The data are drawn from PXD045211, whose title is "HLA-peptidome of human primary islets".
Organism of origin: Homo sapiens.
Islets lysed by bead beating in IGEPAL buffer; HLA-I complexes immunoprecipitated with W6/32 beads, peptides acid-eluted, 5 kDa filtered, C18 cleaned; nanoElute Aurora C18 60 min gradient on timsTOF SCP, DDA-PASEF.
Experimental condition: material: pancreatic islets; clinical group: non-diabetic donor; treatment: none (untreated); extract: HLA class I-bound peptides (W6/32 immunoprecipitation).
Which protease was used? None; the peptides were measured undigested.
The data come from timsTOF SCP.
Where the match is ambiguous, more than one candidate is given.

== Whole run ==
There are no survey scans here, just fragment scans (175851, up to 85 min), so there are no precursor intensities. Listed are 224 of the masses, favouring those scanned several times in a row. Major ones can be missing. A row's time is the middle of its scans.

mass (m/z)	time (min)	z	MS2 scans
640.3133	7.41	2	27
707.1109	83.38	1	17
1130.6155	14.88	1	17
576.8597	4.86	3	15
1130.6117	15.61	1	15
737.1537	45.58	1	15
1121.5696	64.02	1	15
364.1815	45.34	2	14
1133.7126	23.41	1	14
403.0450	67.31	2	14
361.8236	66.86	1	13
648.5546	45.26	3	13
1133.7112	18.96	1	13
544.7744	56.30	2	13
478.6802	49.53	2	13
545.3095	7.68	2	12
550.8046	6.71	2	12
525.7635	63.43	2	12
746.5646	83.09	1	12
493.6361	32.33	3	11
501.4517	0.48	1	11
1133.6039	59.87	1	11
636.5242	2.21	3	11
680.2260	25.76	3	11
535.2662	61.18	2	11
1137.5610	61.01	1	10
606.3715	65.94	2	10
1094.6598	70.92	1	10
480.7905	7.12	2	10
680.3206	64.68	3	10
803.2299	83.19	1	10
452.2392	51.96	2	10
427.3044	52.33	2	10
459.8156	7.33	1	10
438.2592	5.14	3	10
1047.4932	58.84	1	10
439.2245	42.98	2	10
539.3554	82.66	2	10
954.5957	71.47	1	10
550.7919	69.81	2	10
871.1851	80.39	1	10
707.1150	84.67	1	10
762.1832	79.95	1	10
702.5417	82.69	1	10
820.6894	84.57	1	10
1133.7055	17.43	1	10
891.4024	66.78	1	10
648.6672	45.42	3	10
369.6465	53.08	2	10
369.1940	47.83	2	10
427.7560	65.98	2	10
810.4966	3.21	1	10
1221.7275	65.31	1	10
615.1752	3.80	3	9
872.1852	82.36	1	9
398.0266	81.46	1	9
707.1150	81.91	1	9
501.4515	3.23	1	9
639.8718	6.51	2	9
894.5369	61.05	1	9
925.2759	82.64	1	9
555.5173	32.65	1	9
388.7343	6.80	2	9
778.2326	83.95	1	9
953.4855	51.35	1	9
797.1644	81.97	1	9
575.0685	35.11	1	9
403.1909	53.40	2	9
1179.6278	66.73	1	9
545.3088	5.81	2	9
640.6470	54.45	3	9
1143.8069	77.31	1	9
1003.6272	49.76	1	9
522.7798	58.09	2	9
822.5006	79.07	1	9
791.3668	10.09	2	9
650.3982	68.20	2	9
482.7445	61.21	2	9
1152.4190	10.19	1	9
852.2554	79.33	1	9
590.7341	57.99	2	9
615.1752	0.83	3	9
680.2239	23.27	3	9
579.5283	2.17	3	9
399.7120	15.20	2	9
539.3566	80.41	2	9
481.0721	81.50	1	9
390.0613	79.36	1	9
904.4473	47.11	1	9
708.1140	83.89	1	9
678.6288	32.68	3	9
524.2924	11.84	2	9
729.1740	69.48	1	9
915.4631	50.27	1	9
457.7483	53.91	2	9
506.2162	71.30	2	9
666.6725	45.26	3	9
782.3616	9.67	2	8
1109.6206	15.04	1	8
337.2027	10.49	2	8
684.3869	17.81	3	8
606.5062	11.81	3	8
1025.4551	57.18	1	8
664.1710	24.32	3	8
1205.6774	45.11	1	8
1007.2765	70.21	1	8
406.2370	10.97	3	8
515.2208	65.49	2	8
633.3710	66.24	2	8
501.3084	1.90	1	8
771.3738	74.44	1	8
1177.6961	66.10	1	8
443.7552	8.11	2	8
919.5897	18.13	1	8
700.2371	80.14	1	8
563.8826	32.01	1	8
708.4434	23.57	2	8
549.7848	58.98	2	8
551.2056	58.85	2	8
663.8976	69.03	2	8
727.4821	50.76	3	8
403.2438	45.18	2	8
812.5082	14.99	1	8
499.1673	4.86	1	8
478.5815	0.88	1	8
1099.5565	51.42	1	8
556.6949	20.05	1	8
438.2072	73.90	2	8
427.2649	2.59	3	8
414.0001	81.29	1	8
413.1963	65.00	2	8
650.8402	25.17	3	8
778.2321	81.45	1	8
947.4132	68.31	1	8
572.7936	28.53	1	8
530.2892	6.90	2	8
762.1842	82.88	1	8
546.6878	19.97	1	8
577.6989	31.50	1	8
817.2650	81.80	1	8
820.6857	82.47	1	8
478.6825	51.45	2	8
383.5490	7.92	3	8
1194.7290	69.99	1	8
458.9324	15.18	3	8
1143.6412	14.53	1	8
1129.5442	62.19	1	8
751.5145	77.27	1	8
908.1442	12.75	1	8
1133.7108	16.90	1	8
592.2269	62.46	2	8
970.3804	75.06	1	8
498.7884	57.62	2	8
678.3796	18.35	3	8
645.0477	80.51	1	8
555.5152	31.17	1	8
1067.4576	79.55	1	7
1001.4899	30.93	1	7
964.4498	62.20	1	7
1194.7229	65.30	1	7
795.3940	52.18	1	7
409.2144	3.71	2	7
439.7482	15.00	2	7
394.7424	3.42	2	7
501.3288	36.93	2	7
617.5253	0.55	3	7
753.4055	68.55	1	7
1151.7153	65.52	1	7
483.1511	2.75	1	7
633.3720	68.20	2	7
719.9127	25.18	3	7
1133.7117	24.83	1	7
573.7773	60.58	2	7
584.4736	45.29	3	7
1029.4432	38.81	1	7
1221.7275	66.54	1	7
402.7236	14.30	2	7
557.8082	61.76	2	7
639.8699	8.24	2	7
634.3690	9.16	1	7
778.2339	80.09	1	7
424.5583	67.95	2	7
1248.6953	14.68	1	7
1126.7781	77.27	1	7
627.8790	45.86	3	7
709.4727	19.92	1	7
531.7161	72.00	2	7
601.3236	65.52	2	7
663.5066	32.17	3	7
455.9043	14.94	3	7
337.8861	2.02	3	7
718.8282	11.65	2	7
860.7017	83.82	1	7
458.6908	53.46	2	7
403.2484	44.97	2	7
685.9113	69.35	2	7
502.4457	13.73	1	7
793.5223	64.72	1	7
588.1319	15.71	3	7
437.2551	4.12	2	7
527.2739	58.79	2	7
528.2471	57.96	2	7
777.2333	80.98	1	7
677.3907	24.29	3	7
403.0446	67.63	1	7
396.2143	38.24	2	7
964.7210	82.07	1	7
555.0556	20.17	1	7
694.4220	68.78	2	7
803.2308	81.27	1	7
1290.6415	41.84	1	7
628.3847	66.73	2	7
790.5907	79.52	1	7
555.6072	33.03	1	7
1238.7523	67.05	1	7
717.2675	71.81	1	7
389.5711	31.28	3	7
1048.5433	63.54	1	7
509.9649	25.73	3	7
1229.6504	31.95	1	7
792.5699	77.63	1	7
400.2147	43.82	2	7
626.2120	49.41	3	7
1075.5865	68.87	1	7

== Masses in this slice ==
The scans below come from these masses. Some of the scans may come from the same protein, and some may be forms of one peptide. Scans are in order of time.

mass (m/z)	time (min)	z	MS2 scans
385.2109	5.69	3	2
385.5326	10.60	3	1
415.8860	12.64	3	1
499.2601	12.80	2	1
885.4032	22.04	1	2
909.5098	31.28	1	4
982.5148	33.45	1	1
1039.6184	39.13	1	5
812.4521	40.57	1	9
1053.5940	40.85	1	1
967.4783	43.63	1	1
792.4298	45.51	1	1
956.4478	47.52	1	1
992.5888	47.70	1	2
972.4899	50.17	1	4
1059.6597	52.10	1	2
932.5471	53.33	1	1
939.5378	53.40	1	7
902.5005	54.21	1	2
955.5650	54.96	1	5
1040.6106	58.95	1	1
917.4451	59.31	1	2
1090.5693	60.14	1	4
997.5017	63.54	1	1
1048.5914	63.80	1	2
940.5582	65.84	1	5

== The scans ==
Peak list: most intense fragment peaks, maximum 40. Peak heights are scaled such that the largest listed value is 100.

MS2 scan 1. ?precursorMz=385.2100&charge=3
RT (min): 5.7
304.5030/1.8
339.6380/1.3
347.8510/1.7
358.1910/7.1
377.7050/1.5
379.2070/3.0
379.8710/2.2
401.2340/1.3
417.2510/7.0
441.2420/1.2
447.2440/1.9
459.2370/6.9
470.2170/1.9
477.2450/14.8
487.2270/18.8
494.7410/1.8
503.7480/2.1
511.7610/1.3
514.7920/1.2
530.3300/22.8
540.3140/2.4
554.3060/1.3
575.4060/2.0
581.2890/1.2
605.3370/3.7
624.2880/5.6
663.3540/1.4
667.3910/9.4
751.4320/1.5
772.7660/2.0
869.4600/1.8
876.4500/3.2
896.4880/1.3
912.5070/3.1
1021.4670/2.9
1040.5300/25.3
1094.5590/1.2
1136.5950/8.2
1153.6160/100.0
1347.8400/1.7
Annotated peaks: [(358.1910, "b3"), (379.2070, "parent-H2O^3"), (417.2510, "y3"), (447.2440, "b7^2"), (459.2370, "a4"), (487.2270, "b4"), (511.7610, "b8^2"), (530.3300, "y4"), (624.2880, "b5"), (667.3910, "y5"), (876.4500, "b7-NH3"), (1153.6160, "parent")]
Best hit: RSNEHIREL (high)

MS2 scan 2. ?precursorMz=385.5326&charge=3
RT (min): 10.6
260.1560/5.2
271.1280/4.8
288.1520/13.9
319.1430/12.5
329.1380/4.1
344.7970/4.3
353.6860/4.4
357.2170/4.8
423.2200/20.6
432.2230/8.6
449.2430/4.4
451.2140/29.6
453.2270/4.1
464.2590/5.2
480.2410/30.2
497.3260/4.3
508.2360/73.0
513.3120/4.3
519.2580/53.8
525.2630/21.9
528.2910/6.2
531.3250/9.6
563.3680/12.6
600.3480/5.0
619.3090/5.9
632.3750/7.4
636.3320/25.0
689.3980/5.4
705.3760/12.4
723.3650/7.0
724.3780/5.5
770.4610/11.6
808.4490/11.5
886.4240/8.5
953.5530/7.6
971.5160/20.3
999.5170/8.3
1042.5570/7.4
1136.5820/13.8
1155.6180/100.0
Annotated peaks: [(260.1560, "a2"), (271.1280, "b2-NH3"), (288.1520, "b2"), (319.1430, "y2"), (423.2200, "a3"), (432.2230, "y3"), (451.2140, "b3"), (480.2410, "a4"), (508.2360, "b4"), (519.2580, "y4"), (619.3090, "b5-NH3"), (636.3320, "b5"), (723.3650, "b6"), (724.3780, "b6+i"), (971.5160, "a8"), (999.5170, "b8")]
Best hit: RMYGKSLYH (high)

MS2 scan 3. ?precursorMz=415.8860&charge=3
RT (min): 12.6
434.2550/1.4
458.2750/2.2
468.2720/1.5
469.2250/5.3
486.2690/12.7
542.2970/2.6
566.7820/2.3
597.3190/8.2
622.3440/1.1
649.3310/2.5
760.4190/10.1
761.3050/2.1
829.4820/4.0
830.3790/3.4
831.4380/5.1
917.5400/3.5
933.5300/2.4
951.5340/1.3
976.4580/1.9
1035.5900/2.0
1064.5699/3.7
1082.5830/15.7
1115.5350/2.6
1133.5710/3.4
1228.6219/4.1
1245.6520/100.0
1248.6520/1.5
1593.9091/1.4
Annotated peaks: [(458.2750, "a4"), (469.2250, "y3"), (486.2690, "b4"), (566.7820, "y8^2"), (597.3190, "y4"), (649.3310, "b5"), (933.5300, "b7"), (976.4580, "y7"), (1064.5699, "b8"), (1115.5350, "y8-NH3"), (1245.6520, "parent")]
Best hit: IRSEYKRMY (high)

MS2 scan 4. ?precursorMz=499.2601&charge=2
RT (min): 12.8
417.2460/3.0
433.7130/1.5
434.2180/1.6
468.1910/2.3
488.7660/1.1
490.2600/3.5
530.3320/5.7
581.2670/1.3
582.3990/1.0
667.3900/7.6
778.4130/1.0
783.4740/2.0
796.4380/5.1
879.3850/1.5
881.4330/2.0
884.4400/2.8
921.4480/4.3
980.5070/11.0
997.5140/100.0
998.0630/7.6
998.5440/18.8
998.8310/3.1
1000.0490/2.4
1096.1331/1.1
Against scan 1, the neutral mass is about 156.10 Da lighter. The peaks in common include scan 1's y3, y4 and y5. Moved by the same mass, divided by the ion's charge: scan 1's b5 to 468.1910 (b4 here), b8^2 to 433.7130 (b7^2 here).
Annotated peaks: [(417.2460, "y3"), (433.7130, "b7^2"), (434.2180, "b7^2+i"), (468.1910, "b4"), (490.2600, "parent-H2O^2"), (530.3320, "y4"), (581.2670, "b5"), (667.3900, "y5"), (778.4130, "y6-H2O"), (796.4380, "y6"), (997.5140, "parent")]
Best hit: SNEHIREL (high)

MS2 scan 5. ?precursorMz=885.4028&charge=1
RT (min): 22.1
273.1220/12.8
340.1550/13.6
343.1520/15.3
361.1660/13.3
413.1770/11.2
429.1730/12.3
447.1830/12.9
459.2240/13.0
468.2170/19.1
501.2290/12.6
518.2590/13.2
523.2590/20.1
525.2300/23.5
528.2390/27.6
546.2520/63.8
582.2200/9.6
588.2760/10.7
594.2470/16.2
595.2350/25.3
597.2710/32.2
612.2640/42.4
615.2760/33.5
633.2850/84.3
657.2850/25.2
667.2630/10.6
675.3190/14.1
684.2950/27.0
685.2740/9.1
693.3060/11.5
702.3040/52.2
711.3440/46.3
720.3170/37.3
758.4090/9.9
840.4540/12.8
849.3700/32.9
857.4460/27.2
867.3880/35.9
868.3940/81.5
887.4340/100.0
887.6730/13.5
Annotated peaks: [(273.1220, "int SGQ"), (340.1550, "y3"), (361.1660, "b4"), (468.2170, "y4"), (518.2590, "a6"), (525.2300, "y5"), (528.2390, "b6-H2O"), (546.2520, "b6"), (594.2470, "y6-H2O"), (595.2350, "y6-NH3"), (612.2640, "y6"), (615.2760, "b7-H2O"), (633.2850, "b7"), (702.3040, "b8-H2O"), (711.3440, "y7"), (720.3170, "b8"), (867.3880, "parent-H2O")]
Best hit: SSVSGQSSF (high)

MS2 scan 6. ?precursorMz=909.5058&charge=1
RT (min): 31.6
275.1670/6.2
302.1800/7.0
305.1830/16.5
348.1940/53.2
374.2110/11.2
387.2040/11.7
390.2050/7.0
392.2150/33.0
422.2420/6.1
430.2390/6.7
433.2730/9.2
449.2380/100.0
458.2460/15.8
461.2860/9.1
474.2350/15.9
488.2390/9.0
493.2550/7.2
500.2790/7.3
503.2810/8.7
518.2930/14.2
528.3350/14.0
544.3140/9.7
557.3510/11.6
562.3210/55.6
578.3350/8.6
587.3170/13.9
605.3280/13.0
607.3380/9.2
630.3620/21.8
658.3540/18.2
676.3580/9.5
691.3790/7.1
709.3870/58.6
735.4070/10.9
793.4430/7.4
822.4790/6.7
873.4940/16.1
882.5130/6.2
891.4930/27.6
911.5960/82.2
Annotated peaks: [(305.1830, "y3"), (348.1940, "b3"), (374.2110, "y4-H2O"), (392.2150, "y4"), (449.2380, "y5"), (461.2860, "b4"), (500.2790, "b5-H2O"), (518.2930, "b5"), (544.3140, "y6-H2O"), (562.3210, "y6"), (587.3170, "b6-H2O"), (605.3280, "b6"), (658.3540, "b7-H2O"), (676.3580, "b7"), (691.3790, "y7-H2O"), (709.3870, "y7"), (822.4790, "y8"), (891.4930, "parent-H2O")]
Best hit: SLFLGSASK (high)

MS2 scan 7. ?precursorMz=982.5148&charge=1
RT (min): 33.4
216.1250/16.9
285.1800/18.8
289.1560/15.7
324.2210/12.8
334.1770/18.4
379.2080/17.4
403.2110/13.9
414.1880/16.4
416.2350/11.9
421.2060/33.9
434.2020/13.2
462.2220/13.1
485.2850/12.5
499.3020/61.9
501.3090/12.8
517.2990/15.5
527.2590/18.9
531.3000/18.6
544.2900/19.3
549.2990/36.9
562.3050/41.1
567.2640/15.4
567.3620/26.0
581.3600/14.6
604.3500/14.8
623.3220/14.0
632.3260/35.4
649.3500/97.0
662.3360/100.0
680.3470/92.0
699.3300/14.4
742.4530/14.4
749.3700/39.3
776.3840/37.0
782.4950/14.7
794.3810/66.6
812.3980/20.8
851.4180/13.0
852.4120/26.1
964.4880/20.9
Annotated peaks: [(334.1770, "b3"), (403.2110, "b4-H2O"), (421.2060, "b4"), (434.2020, "y4"), (531.3000, "b5-H2O"), (549.2990, "b5"), (562.3050, "y5"), (632.3260, "y6-NH3"), (649.3500, "y6"), (662.3360, "b6-H2O"), (680.3470, "b6"), (776.3840, "b7-H2O"), (794.3810, "b7"), (812.3980, "y7"), (851.4180, "b8"), (964.4880, "parent-H2O")]
Best hit: GLYSKMNGL (high)

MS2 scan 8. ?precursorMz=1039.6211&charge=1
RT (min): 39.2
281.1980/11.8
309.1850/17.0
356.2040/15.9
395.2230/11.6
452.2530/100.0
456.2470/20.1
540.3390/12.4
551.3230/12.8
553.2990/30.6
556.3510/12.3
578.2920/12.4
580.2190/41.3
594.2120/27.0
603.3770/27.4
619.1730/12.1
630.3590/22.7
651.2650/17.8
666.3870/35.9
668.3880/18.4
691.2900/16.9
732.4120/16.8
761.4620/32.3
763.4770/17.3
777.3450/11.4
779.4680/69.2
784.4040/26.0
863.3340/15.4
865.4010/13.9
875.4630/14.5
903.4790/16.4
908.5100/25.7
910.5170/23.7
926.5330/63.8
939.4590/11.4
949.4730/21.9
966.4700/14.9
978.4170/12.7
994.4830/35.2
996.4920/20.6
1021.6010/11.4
Annotated peaks: [(452.2530, "int PPEK"), (456.2470, "int PEKT"), (553.2990, "int PPEKT"), (603.3770, "y5"), (666.3870, "b6"), (732.4120, "y6"), (761.4620, "b7-H2O"), (779.4680, "b7"), (908.5100, "b8"), (926.5330, "y8"), (1021.6010, "parent-H2O")]
Best hit: LPPEKTLEL (high)

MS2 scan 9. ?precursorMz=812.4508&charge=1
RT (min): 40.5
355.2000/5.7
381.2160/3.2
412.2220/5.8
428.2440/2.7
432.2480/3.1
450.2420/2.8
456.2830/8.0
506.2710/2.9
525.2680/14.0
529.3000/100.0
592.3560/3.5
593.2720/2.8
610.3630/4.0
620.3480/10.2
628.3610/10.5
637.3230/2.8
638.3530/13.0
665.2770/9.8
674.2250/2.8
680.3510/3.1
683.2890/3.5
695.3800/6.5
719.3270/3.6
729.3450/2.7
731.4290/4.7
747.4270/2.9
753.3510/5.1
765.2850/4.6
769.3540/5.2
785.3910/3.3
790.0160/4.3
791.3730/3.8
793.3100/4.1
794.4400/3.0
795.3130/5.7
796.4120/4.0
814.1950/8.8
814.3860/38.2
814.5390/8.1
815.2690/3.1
Annotated peaks: [(355.2000, "int PGSI"), (381.2160, "b4"), (412.2220, "int PGSIG"), (432.2480, "y5"), (525.2680, "b6"), (529.3000, "y6"), (610.3630, "y7-H2O"), (620.3480, "b7-H2O"), (628.3610, "y7"), (638.3530, "b7"), (695.3800, "b8"), (794.4400, "parent-H2O")]
Best hit: SPVPGSIGV (high)

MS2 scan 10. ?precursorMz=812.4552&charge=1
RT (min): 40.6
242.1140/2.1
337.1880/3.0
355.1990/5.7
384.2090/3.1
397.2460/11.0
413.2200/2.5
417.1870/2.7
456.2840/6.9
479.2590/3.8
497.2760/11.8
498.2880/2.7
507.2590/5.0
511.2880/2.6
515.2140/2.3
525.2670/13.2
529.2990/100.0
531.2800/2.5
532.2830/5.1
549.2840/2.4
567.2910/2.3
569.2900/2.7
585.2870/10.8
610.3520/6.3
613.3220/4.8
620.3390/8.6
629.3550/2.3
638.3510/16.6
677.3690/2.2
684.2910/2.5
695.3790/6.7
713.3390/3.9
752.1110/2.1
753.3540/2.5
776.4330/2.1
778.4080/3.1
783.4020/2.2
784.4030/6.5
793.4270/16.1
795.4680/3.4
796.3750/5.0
The same precursor as scan 9 and at about the same time. Shared peaks include that scan's b6, b7, b8 and y6.
Annotated peaks: [(242.1140, "int PGS"), (355.1990, "int PGSI"), (497.2760, "a6"), (498.2880, "a6+i"), (507.2590, "b6-H2O"), (511.2880, "y6-H2O"), (525.2670, "b6"), (529.2990, "y6"), (610.3520, "y7-H2O"), (620.3390, "b7-H2O"), (638.3510, "b7"), (677.3690, "b8-H2O"), (695.3790, "b8")]
Best hit: SPVPGSIGV (high)

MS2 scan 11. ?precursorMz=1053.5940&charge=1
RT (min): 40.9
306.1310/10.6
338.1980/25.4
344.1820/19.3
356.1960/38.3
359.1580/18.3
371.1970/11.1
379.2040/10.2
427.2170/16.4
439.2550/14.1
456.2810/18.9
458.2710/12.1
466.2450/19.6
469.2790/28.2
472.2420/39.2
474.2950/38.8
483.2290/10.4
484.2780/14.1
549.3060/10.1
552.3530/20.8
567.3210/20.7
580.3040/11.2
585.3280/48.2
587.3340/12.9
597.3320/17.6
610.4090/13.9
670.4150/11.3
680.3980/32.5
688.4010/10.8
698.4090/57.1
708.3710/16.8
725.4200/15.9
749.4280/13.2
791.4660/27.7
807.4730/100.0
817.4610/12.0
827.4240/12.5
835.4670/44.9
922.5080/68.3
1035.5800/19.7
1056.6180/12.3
Annotated peaks: [(344.1820, "int LTE"), (356.1960, "y3"), (359.1580, "int TEQ"), (371.1970, "int EQI"), (379.2040, "int QIH"), (439.2550, "b4-H2O"), (466.2450, "int QIHS"), (469.2790, "y4"), (472.2420, "int LTEQ"), (567.3210, "b5-H2O"), (580.3040, "y5-NH3"), (585.3280, "b5"), (597.3320, "y5"), (670.4150, "a6"), (680.3980, "b6-H2O"), (698.4090, "b6"), (708.3710, "y6-H2O"), (807.4730, "a7"), (817.4610, "b7-H2O"), (827.4240, "y7"), (835.4670, "b7"), (922.5080, "b8"), (1035.5800, "parent-H2O")]
Best hit: LLTEQIHSL (high)

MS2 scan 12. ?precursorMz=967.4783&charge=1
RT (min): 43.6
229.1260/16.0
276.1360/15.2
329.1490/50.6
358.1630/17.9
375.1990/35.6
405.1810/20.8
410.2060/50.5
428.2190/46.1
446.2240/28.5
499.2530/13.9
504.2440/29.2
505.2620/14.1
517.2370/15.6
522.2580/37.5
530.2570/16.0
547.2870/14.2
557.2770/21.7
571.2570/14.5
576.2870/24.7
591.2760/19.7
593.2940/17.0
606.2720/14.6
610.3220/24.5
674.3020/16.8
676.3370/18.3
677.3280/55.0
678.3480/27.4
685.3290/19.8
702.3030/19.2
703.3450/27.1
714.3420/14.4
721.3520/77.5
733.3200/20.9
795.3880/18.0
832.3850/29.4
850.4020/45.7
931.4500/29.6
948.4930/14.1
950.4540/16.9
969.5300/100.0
Annotated peaks: [(276.1360, "int FQ"), (329.1490, "b4-H2O"), (375.1990, "int VFQ"), (405.1810, "int FQE"), (428.2190, "b5-H2O"), (446.2240, "b5"), (504.2440, "y4-H2O"), (522.2580, "y4"), (593.2940, "b6"), (703.3450, "b7-H2O"), (721.3520, "b7"), (795.3880, "y7"), (832.3850, "b8-H2O"), (850.4020, "b8"), (950.4540, "parent-NH3")]
Best hit: ATSSVFQEV (high)

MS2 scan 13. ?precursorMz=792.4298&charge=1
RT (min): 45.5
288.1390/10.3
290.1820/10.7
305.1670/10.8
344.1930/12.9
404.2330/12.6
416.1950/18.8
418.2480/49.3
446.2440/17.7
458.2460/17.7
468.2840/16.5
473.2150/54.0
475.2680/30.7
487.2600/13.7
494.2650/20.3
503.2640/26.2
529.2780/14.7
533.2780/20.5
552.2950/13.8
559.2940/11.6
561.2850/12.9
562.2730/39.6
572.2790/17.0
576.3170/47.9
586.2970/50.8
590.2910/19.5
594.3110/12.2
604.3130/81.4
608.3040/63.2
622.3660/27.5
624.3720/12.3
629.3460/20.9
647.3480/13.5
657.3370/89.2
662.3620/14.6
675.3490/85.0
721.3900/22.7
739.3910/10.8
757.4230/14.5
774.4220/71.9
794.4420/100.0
Annotated peaks: [(418.2480, "a5"), (446.2440, "b5"), (475.2680, "a6"), (494.2650, "y5"), (503.2640, "b6"), (533.2780, "y6-H2O"), (576.3170, "a7"), (586.2970, "b7-H2O"), (590.2910, "y7-H2O"), (604.3130, "b7"), (608.3040, "y7"), (647.3480, "a8"), (657.3370, "b8-H2O"), (675.3490, "b8"), (721.3900, "y8"), (774.4220, "parent-H2O")]
Best hit: ALGGFGTAV (high)

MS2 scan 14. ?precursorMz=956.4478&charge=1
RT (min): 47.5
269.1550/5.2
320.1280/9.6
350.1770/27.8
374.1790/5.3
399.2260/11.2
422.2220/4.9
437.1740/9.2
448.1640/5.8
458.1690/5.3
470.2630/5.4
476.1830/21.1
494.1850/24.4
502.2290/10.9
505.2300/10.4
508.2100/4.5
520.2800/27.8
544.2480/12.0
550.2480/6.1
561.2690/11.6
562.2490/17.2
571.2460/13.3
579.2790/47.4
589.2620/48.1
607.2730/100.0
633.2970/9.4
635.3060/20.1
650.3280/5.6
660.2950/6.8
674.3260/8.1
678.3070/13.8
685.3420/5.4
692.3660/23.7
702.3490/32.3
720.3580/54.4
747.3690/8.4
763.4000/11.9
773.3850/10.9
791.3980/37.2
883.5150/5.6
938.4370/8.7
Annotated peaks: [(320.1280, "int FDG"), (350.1770, "y3"), (399.2260, "int DGII"), (437.1740, "b4"), (476.1830, "b5-H2O"), (494.1850, "b5"), (520.2800, "y5"), (579.2790, "a6"), (589.2620, "b6-H2O"), (607.2730, "b6"), (635.3060, "y6"), (692.3660, "a7"), (702.3490, "b7-H2O"), (720.3580, "b7"), (763.4000, "a8"), (773.3850, "b8-H2O"), (791.3980, "b8"), (938.4370, "parent-H2O")]
Best hit: SSFDGIIAM[Oxidation] (high)

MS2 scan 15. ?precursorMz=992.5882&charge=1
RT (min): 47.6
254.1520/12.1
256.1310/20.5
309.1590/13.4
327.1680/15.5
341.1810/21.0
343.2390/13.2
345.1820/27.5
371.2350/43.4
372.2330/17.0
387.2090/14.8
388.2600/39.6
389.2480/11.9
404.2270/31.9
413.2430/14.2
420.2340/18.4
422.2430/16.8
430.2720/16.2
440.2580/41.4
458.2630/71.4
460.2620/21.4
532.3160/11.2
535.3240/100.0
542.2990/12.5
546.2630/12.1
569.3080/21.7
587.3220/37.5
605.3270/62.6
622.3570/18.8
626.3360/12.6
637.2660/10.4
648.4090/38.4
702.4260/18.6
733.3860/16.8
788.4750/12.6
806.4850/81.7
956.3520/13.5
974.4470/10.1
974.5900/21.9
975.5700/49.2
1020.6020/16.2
Annotated peaks: [(327.1680, "b4-H2O"), (345.1820, "b4"), (371.2350, "int VSAL"), (372.2330, "int VSAL+i"), (388.2600, "y3"), (404.2270, "int FQK"), (430.2720, "a5"), (440.2580, "b5-H2O"), (458.2630, "b5"), (460.2620, "int ALFQ"), (535.3240, "y4"), (587.3220, "b6-H2O"), (605.3270, "b6"), (648.4090, "y5"), (702.4260, "y6-NH3"), (733.3860, "b7"), (788.4750, "y7-H2O"), (806.4850, "y7"), (974.5900, "parent-H2O"), (975.5700, "parent-NH3")]
Best hit: SVSALFQKI (high)

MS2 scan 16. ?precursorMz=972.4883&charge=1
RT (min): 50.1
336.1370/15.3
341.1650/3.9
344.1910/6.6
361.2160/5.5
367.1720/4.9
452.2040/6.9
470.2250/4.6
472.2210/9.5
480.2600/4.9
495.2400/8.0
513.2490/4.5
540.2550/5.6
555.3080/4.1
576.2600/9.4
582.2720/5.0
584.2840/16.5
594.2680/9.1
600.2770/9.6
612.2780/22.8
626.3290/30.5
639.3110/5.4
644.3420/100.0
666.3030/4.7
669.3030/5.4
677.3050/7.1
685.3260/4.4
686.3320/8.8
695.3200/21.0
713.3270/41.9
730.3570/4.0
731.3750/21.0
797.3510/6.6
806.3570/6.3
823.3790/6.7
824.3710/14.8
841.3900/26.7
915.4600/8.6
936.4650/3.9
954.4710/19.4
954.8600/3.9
Annotated peaks: [(472.2210, "int SPWT"), (513.2490, "int PWTQ"), (584.2840, "a6"), (594.2680, "b6-H2O"), (612.2780, "b6"), (626.3290, "y5-H2O"), (644.3420, "y5"), (685.3260, "a7"), (695.3200, "b7-H2O"), (713.3270, "b7"), (731.3750, "y6"), (823.3790, "b8-H2O"), (841.3900, "b8"), (915.4600, "y8"), (954.4710, "parent-H2O")]
Best hit: GPSSPWTQL (high)

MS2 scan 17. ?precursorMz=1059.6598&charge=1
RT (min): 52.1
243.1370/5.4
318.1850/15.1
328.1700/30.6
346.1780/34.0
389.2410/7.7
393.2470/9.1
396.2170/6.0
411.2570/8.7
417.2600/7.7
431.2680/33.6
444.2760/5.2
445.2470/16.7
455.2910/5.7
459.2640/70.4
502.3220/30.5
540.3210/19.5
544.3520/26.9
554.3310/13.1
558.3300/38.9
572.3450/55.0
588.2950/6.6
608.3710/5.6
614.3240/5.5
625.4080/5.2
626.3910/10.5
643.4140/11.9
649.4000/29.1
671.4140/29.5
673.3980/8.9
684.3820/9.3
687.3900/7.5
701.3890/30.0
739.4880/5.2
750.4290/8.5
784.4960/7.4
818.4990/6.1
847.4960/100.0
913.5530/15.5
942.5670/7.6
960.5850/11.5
Annotated peaks: [(243.1370, "int LE"), (328.1700, "int PTF-H2O"), (346.1780, "int PTF"), (389.2410, "y3"), (393.2470, "b4-H2O"), (411.2570, "b4"), (459.2640, "int LPTF"), (502.3220, "y4"), (540.3210, "b5-H2O"), (558.3300, "b5"), (572.3450, "int PTFIL"), (643.4140, "a6"), (649.4000, "y5"), (671.4140, "b6"), (701.3890, "int PTFILE"), (750.4290, "y6"), (784.4960, "b7"), (847.4960, "y7"), (913.5530, "b8"), (942.5670, "y8-H2O"), (960.5850, "y8")]
Best hit: VLPTFILEK (high)

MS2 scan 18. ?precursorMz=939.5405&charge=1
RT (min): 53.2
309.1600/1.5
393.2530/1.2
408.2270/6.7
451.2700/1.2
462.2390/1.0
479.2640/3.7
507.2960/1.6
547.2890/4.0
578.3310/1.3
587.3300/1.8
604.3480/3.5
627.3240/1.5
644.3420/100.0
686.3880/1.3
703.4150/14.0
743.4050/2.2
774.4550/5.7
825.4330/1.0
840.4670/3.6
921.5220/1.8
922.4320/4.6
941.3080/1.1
Annotated peaks: [(309.1600, "int PPN"), (393.2530, "b4"), (408.2270, "int VPPN"), (479.2640, "int PPNVA"), (547.2890, "y5"), (604.3480, "b6"), (627.3240, "y6-NH3"), (644.3420, "y6"), (686.3880, "b7-NH3"), (703.4150, "b7"), (743.4050, "y7"), (774.4550, "b8"), (840.4670, "y8"), (921.5220, "parent-H2O")]
Best hit: VPVPPNVAF (high)

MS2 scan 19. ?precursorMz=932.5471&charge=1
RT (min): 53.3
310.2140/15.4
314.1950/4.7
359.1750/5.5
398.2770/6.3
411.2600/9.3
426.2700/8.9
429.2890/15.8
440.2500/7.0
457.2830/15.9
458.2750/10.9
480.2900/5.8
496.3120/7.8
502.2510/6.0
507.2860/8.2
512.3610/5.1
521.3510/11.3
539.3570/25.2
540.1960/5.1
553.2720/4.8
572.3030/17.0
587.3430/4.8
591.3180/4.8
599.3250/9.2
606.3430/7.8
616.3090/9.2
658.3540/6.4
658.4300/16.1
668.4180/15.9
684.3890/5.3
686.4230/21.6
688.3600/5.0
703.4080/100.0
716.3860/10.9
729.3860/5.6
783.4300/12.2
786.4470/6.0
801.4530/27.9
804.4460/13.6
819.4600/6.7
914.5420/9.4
Annotated peaks: [(310.2140, "int PVL"), (398.2770, "a4"), (411.2600, "int TPVL"), (426.2700, "b4"), (457.2830, "int PVLF"), (507.2860, "y4"), (521.3510, "b5-H2O"), (539.3570, "b5"), (572.3030, "int PVLFD"), (606.3430, "y5"), (658.4300, "a6"), (668.4180, "b6-H2O"), (686.4230, "b6"), (703.4080, "y6"), (783.4300, "b7-H2O"), (786.4470, "y7-H2O"), (801.4530, "b7"), (804.4460, "y7"), (914.5420, "parent-H2O")]
Best hit: KTPVLFDI (high)

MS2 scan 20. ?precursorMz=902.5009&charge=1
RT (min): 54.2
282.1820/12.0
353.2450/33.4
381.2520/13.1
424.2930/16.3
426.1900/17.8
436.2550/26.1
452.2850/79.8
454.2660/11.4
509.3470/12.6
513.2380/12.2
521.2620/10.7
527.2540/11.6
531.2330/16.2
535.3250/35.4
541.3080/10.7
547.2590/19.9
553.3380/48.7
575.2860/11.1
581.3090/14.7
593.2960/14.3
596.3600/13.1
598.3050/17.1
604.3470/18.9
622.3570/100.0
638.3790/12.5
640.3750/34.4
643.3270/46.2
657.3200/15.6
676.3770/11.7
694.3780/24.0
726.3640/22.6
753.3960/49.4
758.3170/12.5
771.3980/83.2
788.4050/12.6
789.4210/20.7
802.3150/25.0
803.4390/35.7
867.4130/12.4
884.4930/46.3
Annotated peaks: [(282.1820, "int PLA"), (381.2520, "b4"), (424.2930, "a5"), (452.2850, "b5"), (454.2660, "int PLAAT"), (535.3250, "b6-H2O"), (541.3080, "int PLAATS"), (553.3380, "b6"), (575.2860, "y6-H2O"), (593.2960, "y6"), (622.3570, "b7-H2O"), (640.3750, "b7"), (753.3960, "b8-H2O"), (771.3980, "b8"), (803.4390, "y8"), (884.4930, "parent-H2O")]
Best hit: VPLAATSML (high)

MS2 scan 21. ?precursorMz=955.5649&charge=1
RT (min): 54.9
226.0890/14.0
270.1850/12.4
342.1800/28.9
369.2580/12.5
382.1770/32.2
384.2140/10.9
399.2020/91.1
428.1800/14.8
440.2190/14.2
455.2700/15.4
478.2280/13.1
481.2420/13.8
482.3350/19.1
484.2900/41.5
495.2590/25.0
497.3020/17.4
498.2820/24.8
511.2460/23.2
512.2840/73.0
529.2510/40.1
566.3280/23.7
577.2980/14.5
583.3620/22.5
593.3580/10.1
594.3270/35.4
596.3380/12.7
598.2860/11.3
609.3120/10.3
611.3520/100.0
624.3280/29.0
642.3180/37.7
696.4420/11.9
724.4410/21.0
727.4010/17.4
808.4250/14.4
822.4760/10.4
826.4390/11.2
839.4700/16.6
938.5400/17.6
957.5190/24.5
Annotated peaks: [(270.1850, "int VGI"), (342.1800, "b3"), (369.2580, "int VGIV"), (382.1770, "b4-NH3"), (399.2020, "b4"), (484.2900, "a5"), (495.2590, "b5-NH3"), (512.2840, "b5"), (583.3620, "a6"), (594.3270, "b6-NH3"), (611.3520, "b6"), (696.4420, "a7"), (724.4410, "b7"), (938.5400, "parent-NH3")]
Best hit: NQVGIVLNV (high)

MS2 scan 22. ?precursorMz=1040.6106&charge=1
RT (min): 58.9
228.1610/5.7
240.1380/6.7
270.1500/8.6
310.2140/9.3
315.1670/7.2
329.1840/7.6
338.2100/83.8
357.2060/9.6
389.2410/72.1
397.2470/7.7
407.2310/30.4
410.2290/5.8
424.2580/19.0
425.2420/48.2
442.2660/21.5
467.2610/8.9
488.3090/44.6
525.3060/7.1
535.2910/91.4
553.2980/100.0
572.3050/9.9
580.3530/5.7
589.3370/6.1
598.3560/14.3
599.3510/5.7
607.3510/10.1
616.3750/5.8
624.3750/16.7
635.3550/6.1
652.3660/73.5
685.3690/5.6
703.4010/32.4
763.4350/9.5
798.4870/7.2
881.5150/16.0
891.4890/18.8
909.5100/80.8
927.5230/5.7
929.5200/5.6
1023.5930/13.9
Annotated peaks: [(310.2140, "a3"), (315.1670, "int SQV"), (329.1840, "int LSQ"), (338.2100, "b3"), (389.2410, "y3"), (397.2470, "a4"), (407.2310, "b4-H2O"), (425.2420, "b4"), (442.2660, "int LLSQ"), (488.3090, "y4"), (525.3060, "a5"), (535.2910, "b5-H2O"), (553.2980, "b5"), (598.3560, "y5-H2O"), (599.3510, "y5-NH3"), (616.3750, "y5"), (624.3750, "a6"), (652.3660, "b6"), (703.4010, "y6"), (763.4350, "b7-NH3"), (798.4870, "y7-H2O"), (881.5150, "a8"), (891.4890, "b8-H2O"), (909.5100, "b8"), (1023.5930, "parent-NH3")]
Best hit: [Gln->pyro-Glu]-QLLSQVKEL (high)

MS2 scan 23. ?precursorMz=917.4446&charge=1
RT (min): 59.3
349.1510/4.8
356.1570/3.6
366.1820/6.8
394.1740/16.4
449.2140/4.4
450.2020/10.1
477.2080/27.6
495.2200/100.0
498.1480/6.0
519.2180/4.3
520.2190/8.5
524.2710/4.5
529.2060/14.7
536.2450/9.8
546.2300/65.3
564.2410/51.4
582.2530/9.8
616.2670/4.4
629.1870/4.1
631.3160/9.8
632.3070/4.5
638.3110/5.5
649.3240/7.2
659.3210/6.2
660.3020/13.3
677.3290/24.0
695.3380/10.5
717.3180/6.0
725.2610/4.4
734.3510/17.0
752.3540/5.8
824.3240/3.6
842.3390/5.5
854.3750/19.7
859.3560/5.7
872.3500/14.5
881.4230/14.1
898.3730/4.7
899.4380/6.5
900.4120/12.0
Annotated peaks: [(366.1820, "a4"), (394.1740, "b4"), (477.2080, "b5-H2O"), (495.2200, "b5"), (524.2710, "y5"), (564.2410, "b6-H2O"), (582.2530, "b6"), (638.3110, "y6"), (677.3290, "b7-H2O"), (695.3380, "b7"), (734.3510, "b8-H2O"), (752.3540, "b8"), (899.4380, "parent-H2O"), (900.4120, "parent-NH3")]
Best hit: [Gln->pyro-Glu]-QPANTSLGF (high)

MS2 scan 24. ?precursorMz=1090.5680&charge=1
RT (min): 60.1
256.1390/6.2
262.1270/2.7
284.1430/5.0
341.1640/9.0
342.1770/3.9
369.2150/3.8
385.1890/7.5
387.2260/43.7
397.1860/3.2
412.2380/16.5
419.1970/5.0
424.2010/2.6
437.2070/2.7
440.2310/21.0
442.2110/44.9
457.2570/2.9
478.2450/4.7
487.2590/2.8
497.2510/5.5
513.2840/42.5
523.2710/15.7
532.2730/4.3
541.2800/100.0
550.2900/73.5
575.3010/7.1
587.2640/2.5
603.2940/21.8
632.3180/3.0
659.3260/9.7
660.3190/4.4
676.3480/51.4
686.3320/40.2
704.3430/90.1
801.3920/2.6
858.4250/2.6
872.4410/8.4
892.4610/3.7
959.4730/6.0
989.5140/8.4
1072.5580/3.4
Annotated peaks: [(284.1430, "int PW"), (341.1640, "int PWG"), (369.2150, "y4-H2O"), (385.1890, "b3"), (387.2260, "y4"), (419.1970, "int YPAS"), (440.2310, "int PWGV"), (442.2110, "b4"), (513.2840, "a5"), (523.2710, "b5-H2O"), (541.2800, "b5"), (550.2900, "y5"), (603.2940, "int PWGVY"), (676.3480, "a6"), (686.3320, "b6-H2O"), (704.3430, "b6"), (801.3920, "b7"), (872.4410, "b8"), (892.4610, "y8"), (959.4730, "b9"), (989.5140, "y9"), (1072.5580, "parent-H2O")]
Best hit: TPWGVYPASL (high)

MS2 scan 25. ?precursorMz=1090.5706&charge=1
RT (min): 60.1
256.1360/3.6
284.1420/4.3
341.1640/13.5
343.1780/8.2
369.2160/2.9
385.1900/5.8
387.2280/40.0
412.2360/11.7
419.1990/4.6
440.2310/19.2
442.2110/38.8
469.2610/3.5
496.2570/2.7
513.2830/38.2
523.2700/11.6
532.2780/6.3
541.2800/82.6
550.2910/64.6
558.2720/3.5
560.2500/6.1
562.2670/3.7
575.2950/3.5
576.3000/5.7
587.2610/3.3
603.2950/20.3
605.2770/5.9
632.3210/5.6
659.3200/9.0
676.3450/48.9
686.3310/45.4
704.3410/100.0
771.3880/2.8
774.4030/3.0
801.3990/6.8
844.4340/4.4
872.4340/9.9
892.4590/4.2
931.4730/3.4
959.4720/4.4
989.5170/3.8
The same precursor as scan 24 and at about the same time. Recurring here: that scan's b6, b7, b8, b9, y4, y5, y8 and y9.
Annotated peaks: [(256.1360, "int PAS"), (284.1420, "int PW"), (341.1640, "int PWG"), (343.1780, "int WGV"), (369.2160, "y4-H2O"), (385.1900, "b3"), (387.2280, "y4"), (419.1990, "int YPAS"), (440.2310, "int PWGV"), (442.2110, "b4"), (513.2830, "a5"), (523.2700, "b5-H2O"), (532.2780, "y5-H2O"), (541.2800, "b5"), (550.2910, "y5"), (603.2950, "int PWGVY"), (676.3450, "a6"), (686.3310, "b6-H2O"), (704.3410, "b6"), (801.3990, "b7"), (844.4340, "a8"), (872.4340, "b8"), (892.4590, "y8"), (931.4730, "a9"), (959.4720, "b9"), (989.5170, "y9")]
Best hit: TPWGVYPASL (high)

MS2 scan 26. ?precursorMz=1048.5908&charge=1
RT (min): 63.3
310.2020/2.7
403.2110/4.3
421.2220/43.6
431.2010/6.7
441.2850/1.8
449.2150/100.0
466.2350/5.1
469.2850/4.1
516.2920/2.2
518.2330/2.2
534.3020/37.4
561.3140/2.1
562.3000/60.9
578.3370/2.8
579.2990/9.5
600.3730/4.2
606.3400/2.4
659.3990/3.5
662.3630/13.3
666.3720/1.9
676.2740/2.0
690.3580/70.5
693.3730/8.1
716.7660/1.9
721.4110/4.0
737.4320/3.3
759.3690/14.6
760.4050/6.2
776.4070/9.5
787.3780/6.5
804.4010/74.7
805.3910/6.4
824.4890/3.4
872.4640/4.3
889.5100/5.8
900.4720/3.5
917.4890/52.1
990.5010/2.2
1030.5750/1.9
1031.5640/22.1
Annotated peaks: [(421.2220, "a4"), (431.2010, "b4-H2O"), (449.2150, "b4"), (466.2350, "int SHLQ"), (469.2850, "y4-H2O"), (534.3020, "a5"), (562.3000, "b5"), (600.3730, "y5"), (662.3630, "a6"), (690.3580, "b6"), (737.4320, "y6"), (776.4070, "a7"), (787.3780, "b7-NH3"), (804.4010, "b7"), (805.3910, "b7+i"), (917.4890, "b8"), (1030.5750, "parent-H2O"), (1031.5640, "parent-NH3")]
Best hit: [Gln->pyro-Glu]-QLSHLQNLI (high)

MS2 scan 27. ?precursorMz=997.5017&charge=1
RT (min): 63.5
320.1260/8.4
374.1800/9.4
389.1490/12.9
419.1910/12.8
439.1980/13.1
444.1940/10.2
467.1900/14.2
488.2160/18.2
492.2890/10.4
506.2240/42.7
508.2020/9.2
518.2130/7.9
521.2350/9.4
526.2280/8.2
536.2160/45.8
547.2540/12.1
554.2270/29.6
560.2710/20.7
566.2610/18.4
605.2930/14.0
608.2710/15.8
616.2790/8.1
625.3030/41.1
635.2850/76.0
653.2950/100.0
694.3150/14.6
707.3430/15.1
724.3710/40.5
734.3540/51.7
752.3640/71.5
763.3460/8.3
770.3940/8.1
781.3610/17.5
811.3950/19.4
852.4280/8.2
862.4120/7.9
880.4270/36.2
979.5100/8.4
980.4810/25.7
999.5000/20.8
Annotated peaks: [(320.1260, "int FGD"), (419.1910, "int GDFV"), (467.1900, "int FGDF"), (488.2160, "b5-H2O"), (492.2890, "y4"), (506.2240, "b5"), (625.3030, "a6"), (635.2850, "b6-H2O"), (653.2950, "b6"), (724.3710, "a7"), (734.3540, "b7-H2O"), (752.3640, "b7"), (811.3950, "y7"), (852.4280, "a8"), (862.4120, "b8-H2O"), (880.4270, "b8"), (979.5100, "parent-H2O"), (980.4810, "parent-NH3")]
Best hit: VSFGDFVQV (high)

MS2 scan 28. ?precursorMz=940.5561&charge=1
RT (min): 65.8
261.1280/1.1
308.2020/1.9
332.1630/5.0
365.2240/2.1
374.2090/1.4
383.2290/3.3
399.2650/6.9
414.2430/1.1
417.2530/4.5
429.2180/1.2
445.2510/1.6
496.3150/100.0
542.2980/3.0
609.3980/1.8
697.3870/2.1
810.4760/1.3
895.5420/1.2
Annotated peaks: [(261.1280, "int PY"), (308.2020, "int IPP"), (332.1630, "b3"), (365.2240, "int PPLG"), (374.2090, "int PYI"), (399.2650, "y4"), (417.2530, "a4"), (445.2510, "b4"), (496.3150, "y5"), (542.2980, "b5"), (609.3980, "y6")]
Best hit: APYIPPLGL (fairly high)

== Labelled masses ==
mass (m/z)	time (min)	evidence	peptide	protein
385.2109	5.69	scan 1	RSNEHIREL	ANXA11
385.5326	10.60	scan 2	RMYGKSLYH	ANXA11
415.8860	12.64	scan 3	IRSEYKRMY	ANXA11
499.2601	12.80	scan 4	SNEHIREL	ANXA11
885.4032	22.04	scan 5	SSVSGQSSF	OCIAD1
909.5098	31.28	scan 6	SLFLGSASK	MTUS1
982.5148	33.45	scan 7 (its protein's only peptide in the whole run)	GLYSKMNGL	GATA6 (rests on one peptide)
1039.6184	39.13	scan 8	LPPEKTLEL	MTUS1
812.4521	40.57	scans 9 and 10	SPVPGSIGV	PUM1
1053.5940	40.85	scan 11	LLTEQIHSL	GOLGB1
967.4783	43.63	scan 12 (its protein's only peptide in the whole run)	ATSSVFQEV	NAT9 (rests on one peptide)
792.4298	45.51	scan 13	ALGGFGTAV	PUM1
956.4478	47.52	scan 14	SSFDGIIAM[Oxidation]	SUPT4H1
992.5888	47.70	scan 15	SVSALFQKI	MTUS1
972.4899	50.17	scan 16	GPSSPWTQL	C15orf39
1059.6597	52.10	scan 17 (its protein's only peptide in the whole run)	VLPTFILEK	OSBPL11 (or a close relative) (rests on one peptide)
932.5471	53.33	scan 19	KTPVLFDI	ANXA11
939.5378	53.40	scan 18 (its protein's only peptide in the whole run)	VPVPPNVAF	ARHGEF1 (rests on one peptide)
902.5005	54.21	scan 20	VPLAATSML	OCIAD1
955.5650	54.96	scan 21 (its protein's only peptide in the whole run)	NQVGIVLNV	POGZ (rests on one peptide)
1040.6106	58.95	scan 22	[Gln->pyro-Glu]-QLLSQVKEL	GOLGB1
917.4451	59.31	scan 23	[Gln->pyro-Glu]-QPANTSLGF	PUM1
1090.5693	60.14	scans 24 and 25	TPWGVYPASL	PUM1
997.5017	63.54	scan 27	VSFGDFVQV	STXBP4
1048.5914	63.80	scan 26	[Gln->pyro-Glu]-QLSHLQNLI	GOLGB1
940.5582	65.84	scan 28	APYIPPLGL	C15orf39

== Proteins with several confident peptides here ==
- Scans 1, 2, 3, 4 and 19: 5 peptides of Annexin A11 (ANXA11, P50995). These scans cover residues 271-278, 302-310 and 469-483 of its 505 residues.
- Scans 5 and 20: 2 peptides of OCIA domain-containing protein 1 (OCIAD1, Q9NX40). These scans cover residues 48-56 and 136-144 of its 245 residues.
- Scans 6, 8 and 15: 3 peptides of Microtubule-associated tumor suppressor 1 (MTUS1, Q9ULD2). These scans cover residues 629-637, 694-702 and 897-905 of its 1270 residues.
- Scans 9, 10, 13, 23, 24 and 25: 4 peptides of Pumilio homolog 1 (PUM1, Q14671). These scans cover residues 63-71, 464-473, 667-675 and 688-696 of its 1186 residues.
- Scans 11, 22 and 26: 3 peptides of Golgin subfamily B member 1 (GOLGB1, Q14789). These scans cover residues 748-756, 793-801 and 2980-2988 of its 3259 residues.
- Scans 16 and 28: 2 peptides of Uncharacterized protein C15orf39 (C15orf39, Q6ZRI6). These scans cover residues 245-253 and 332-340 of its 1047 residues.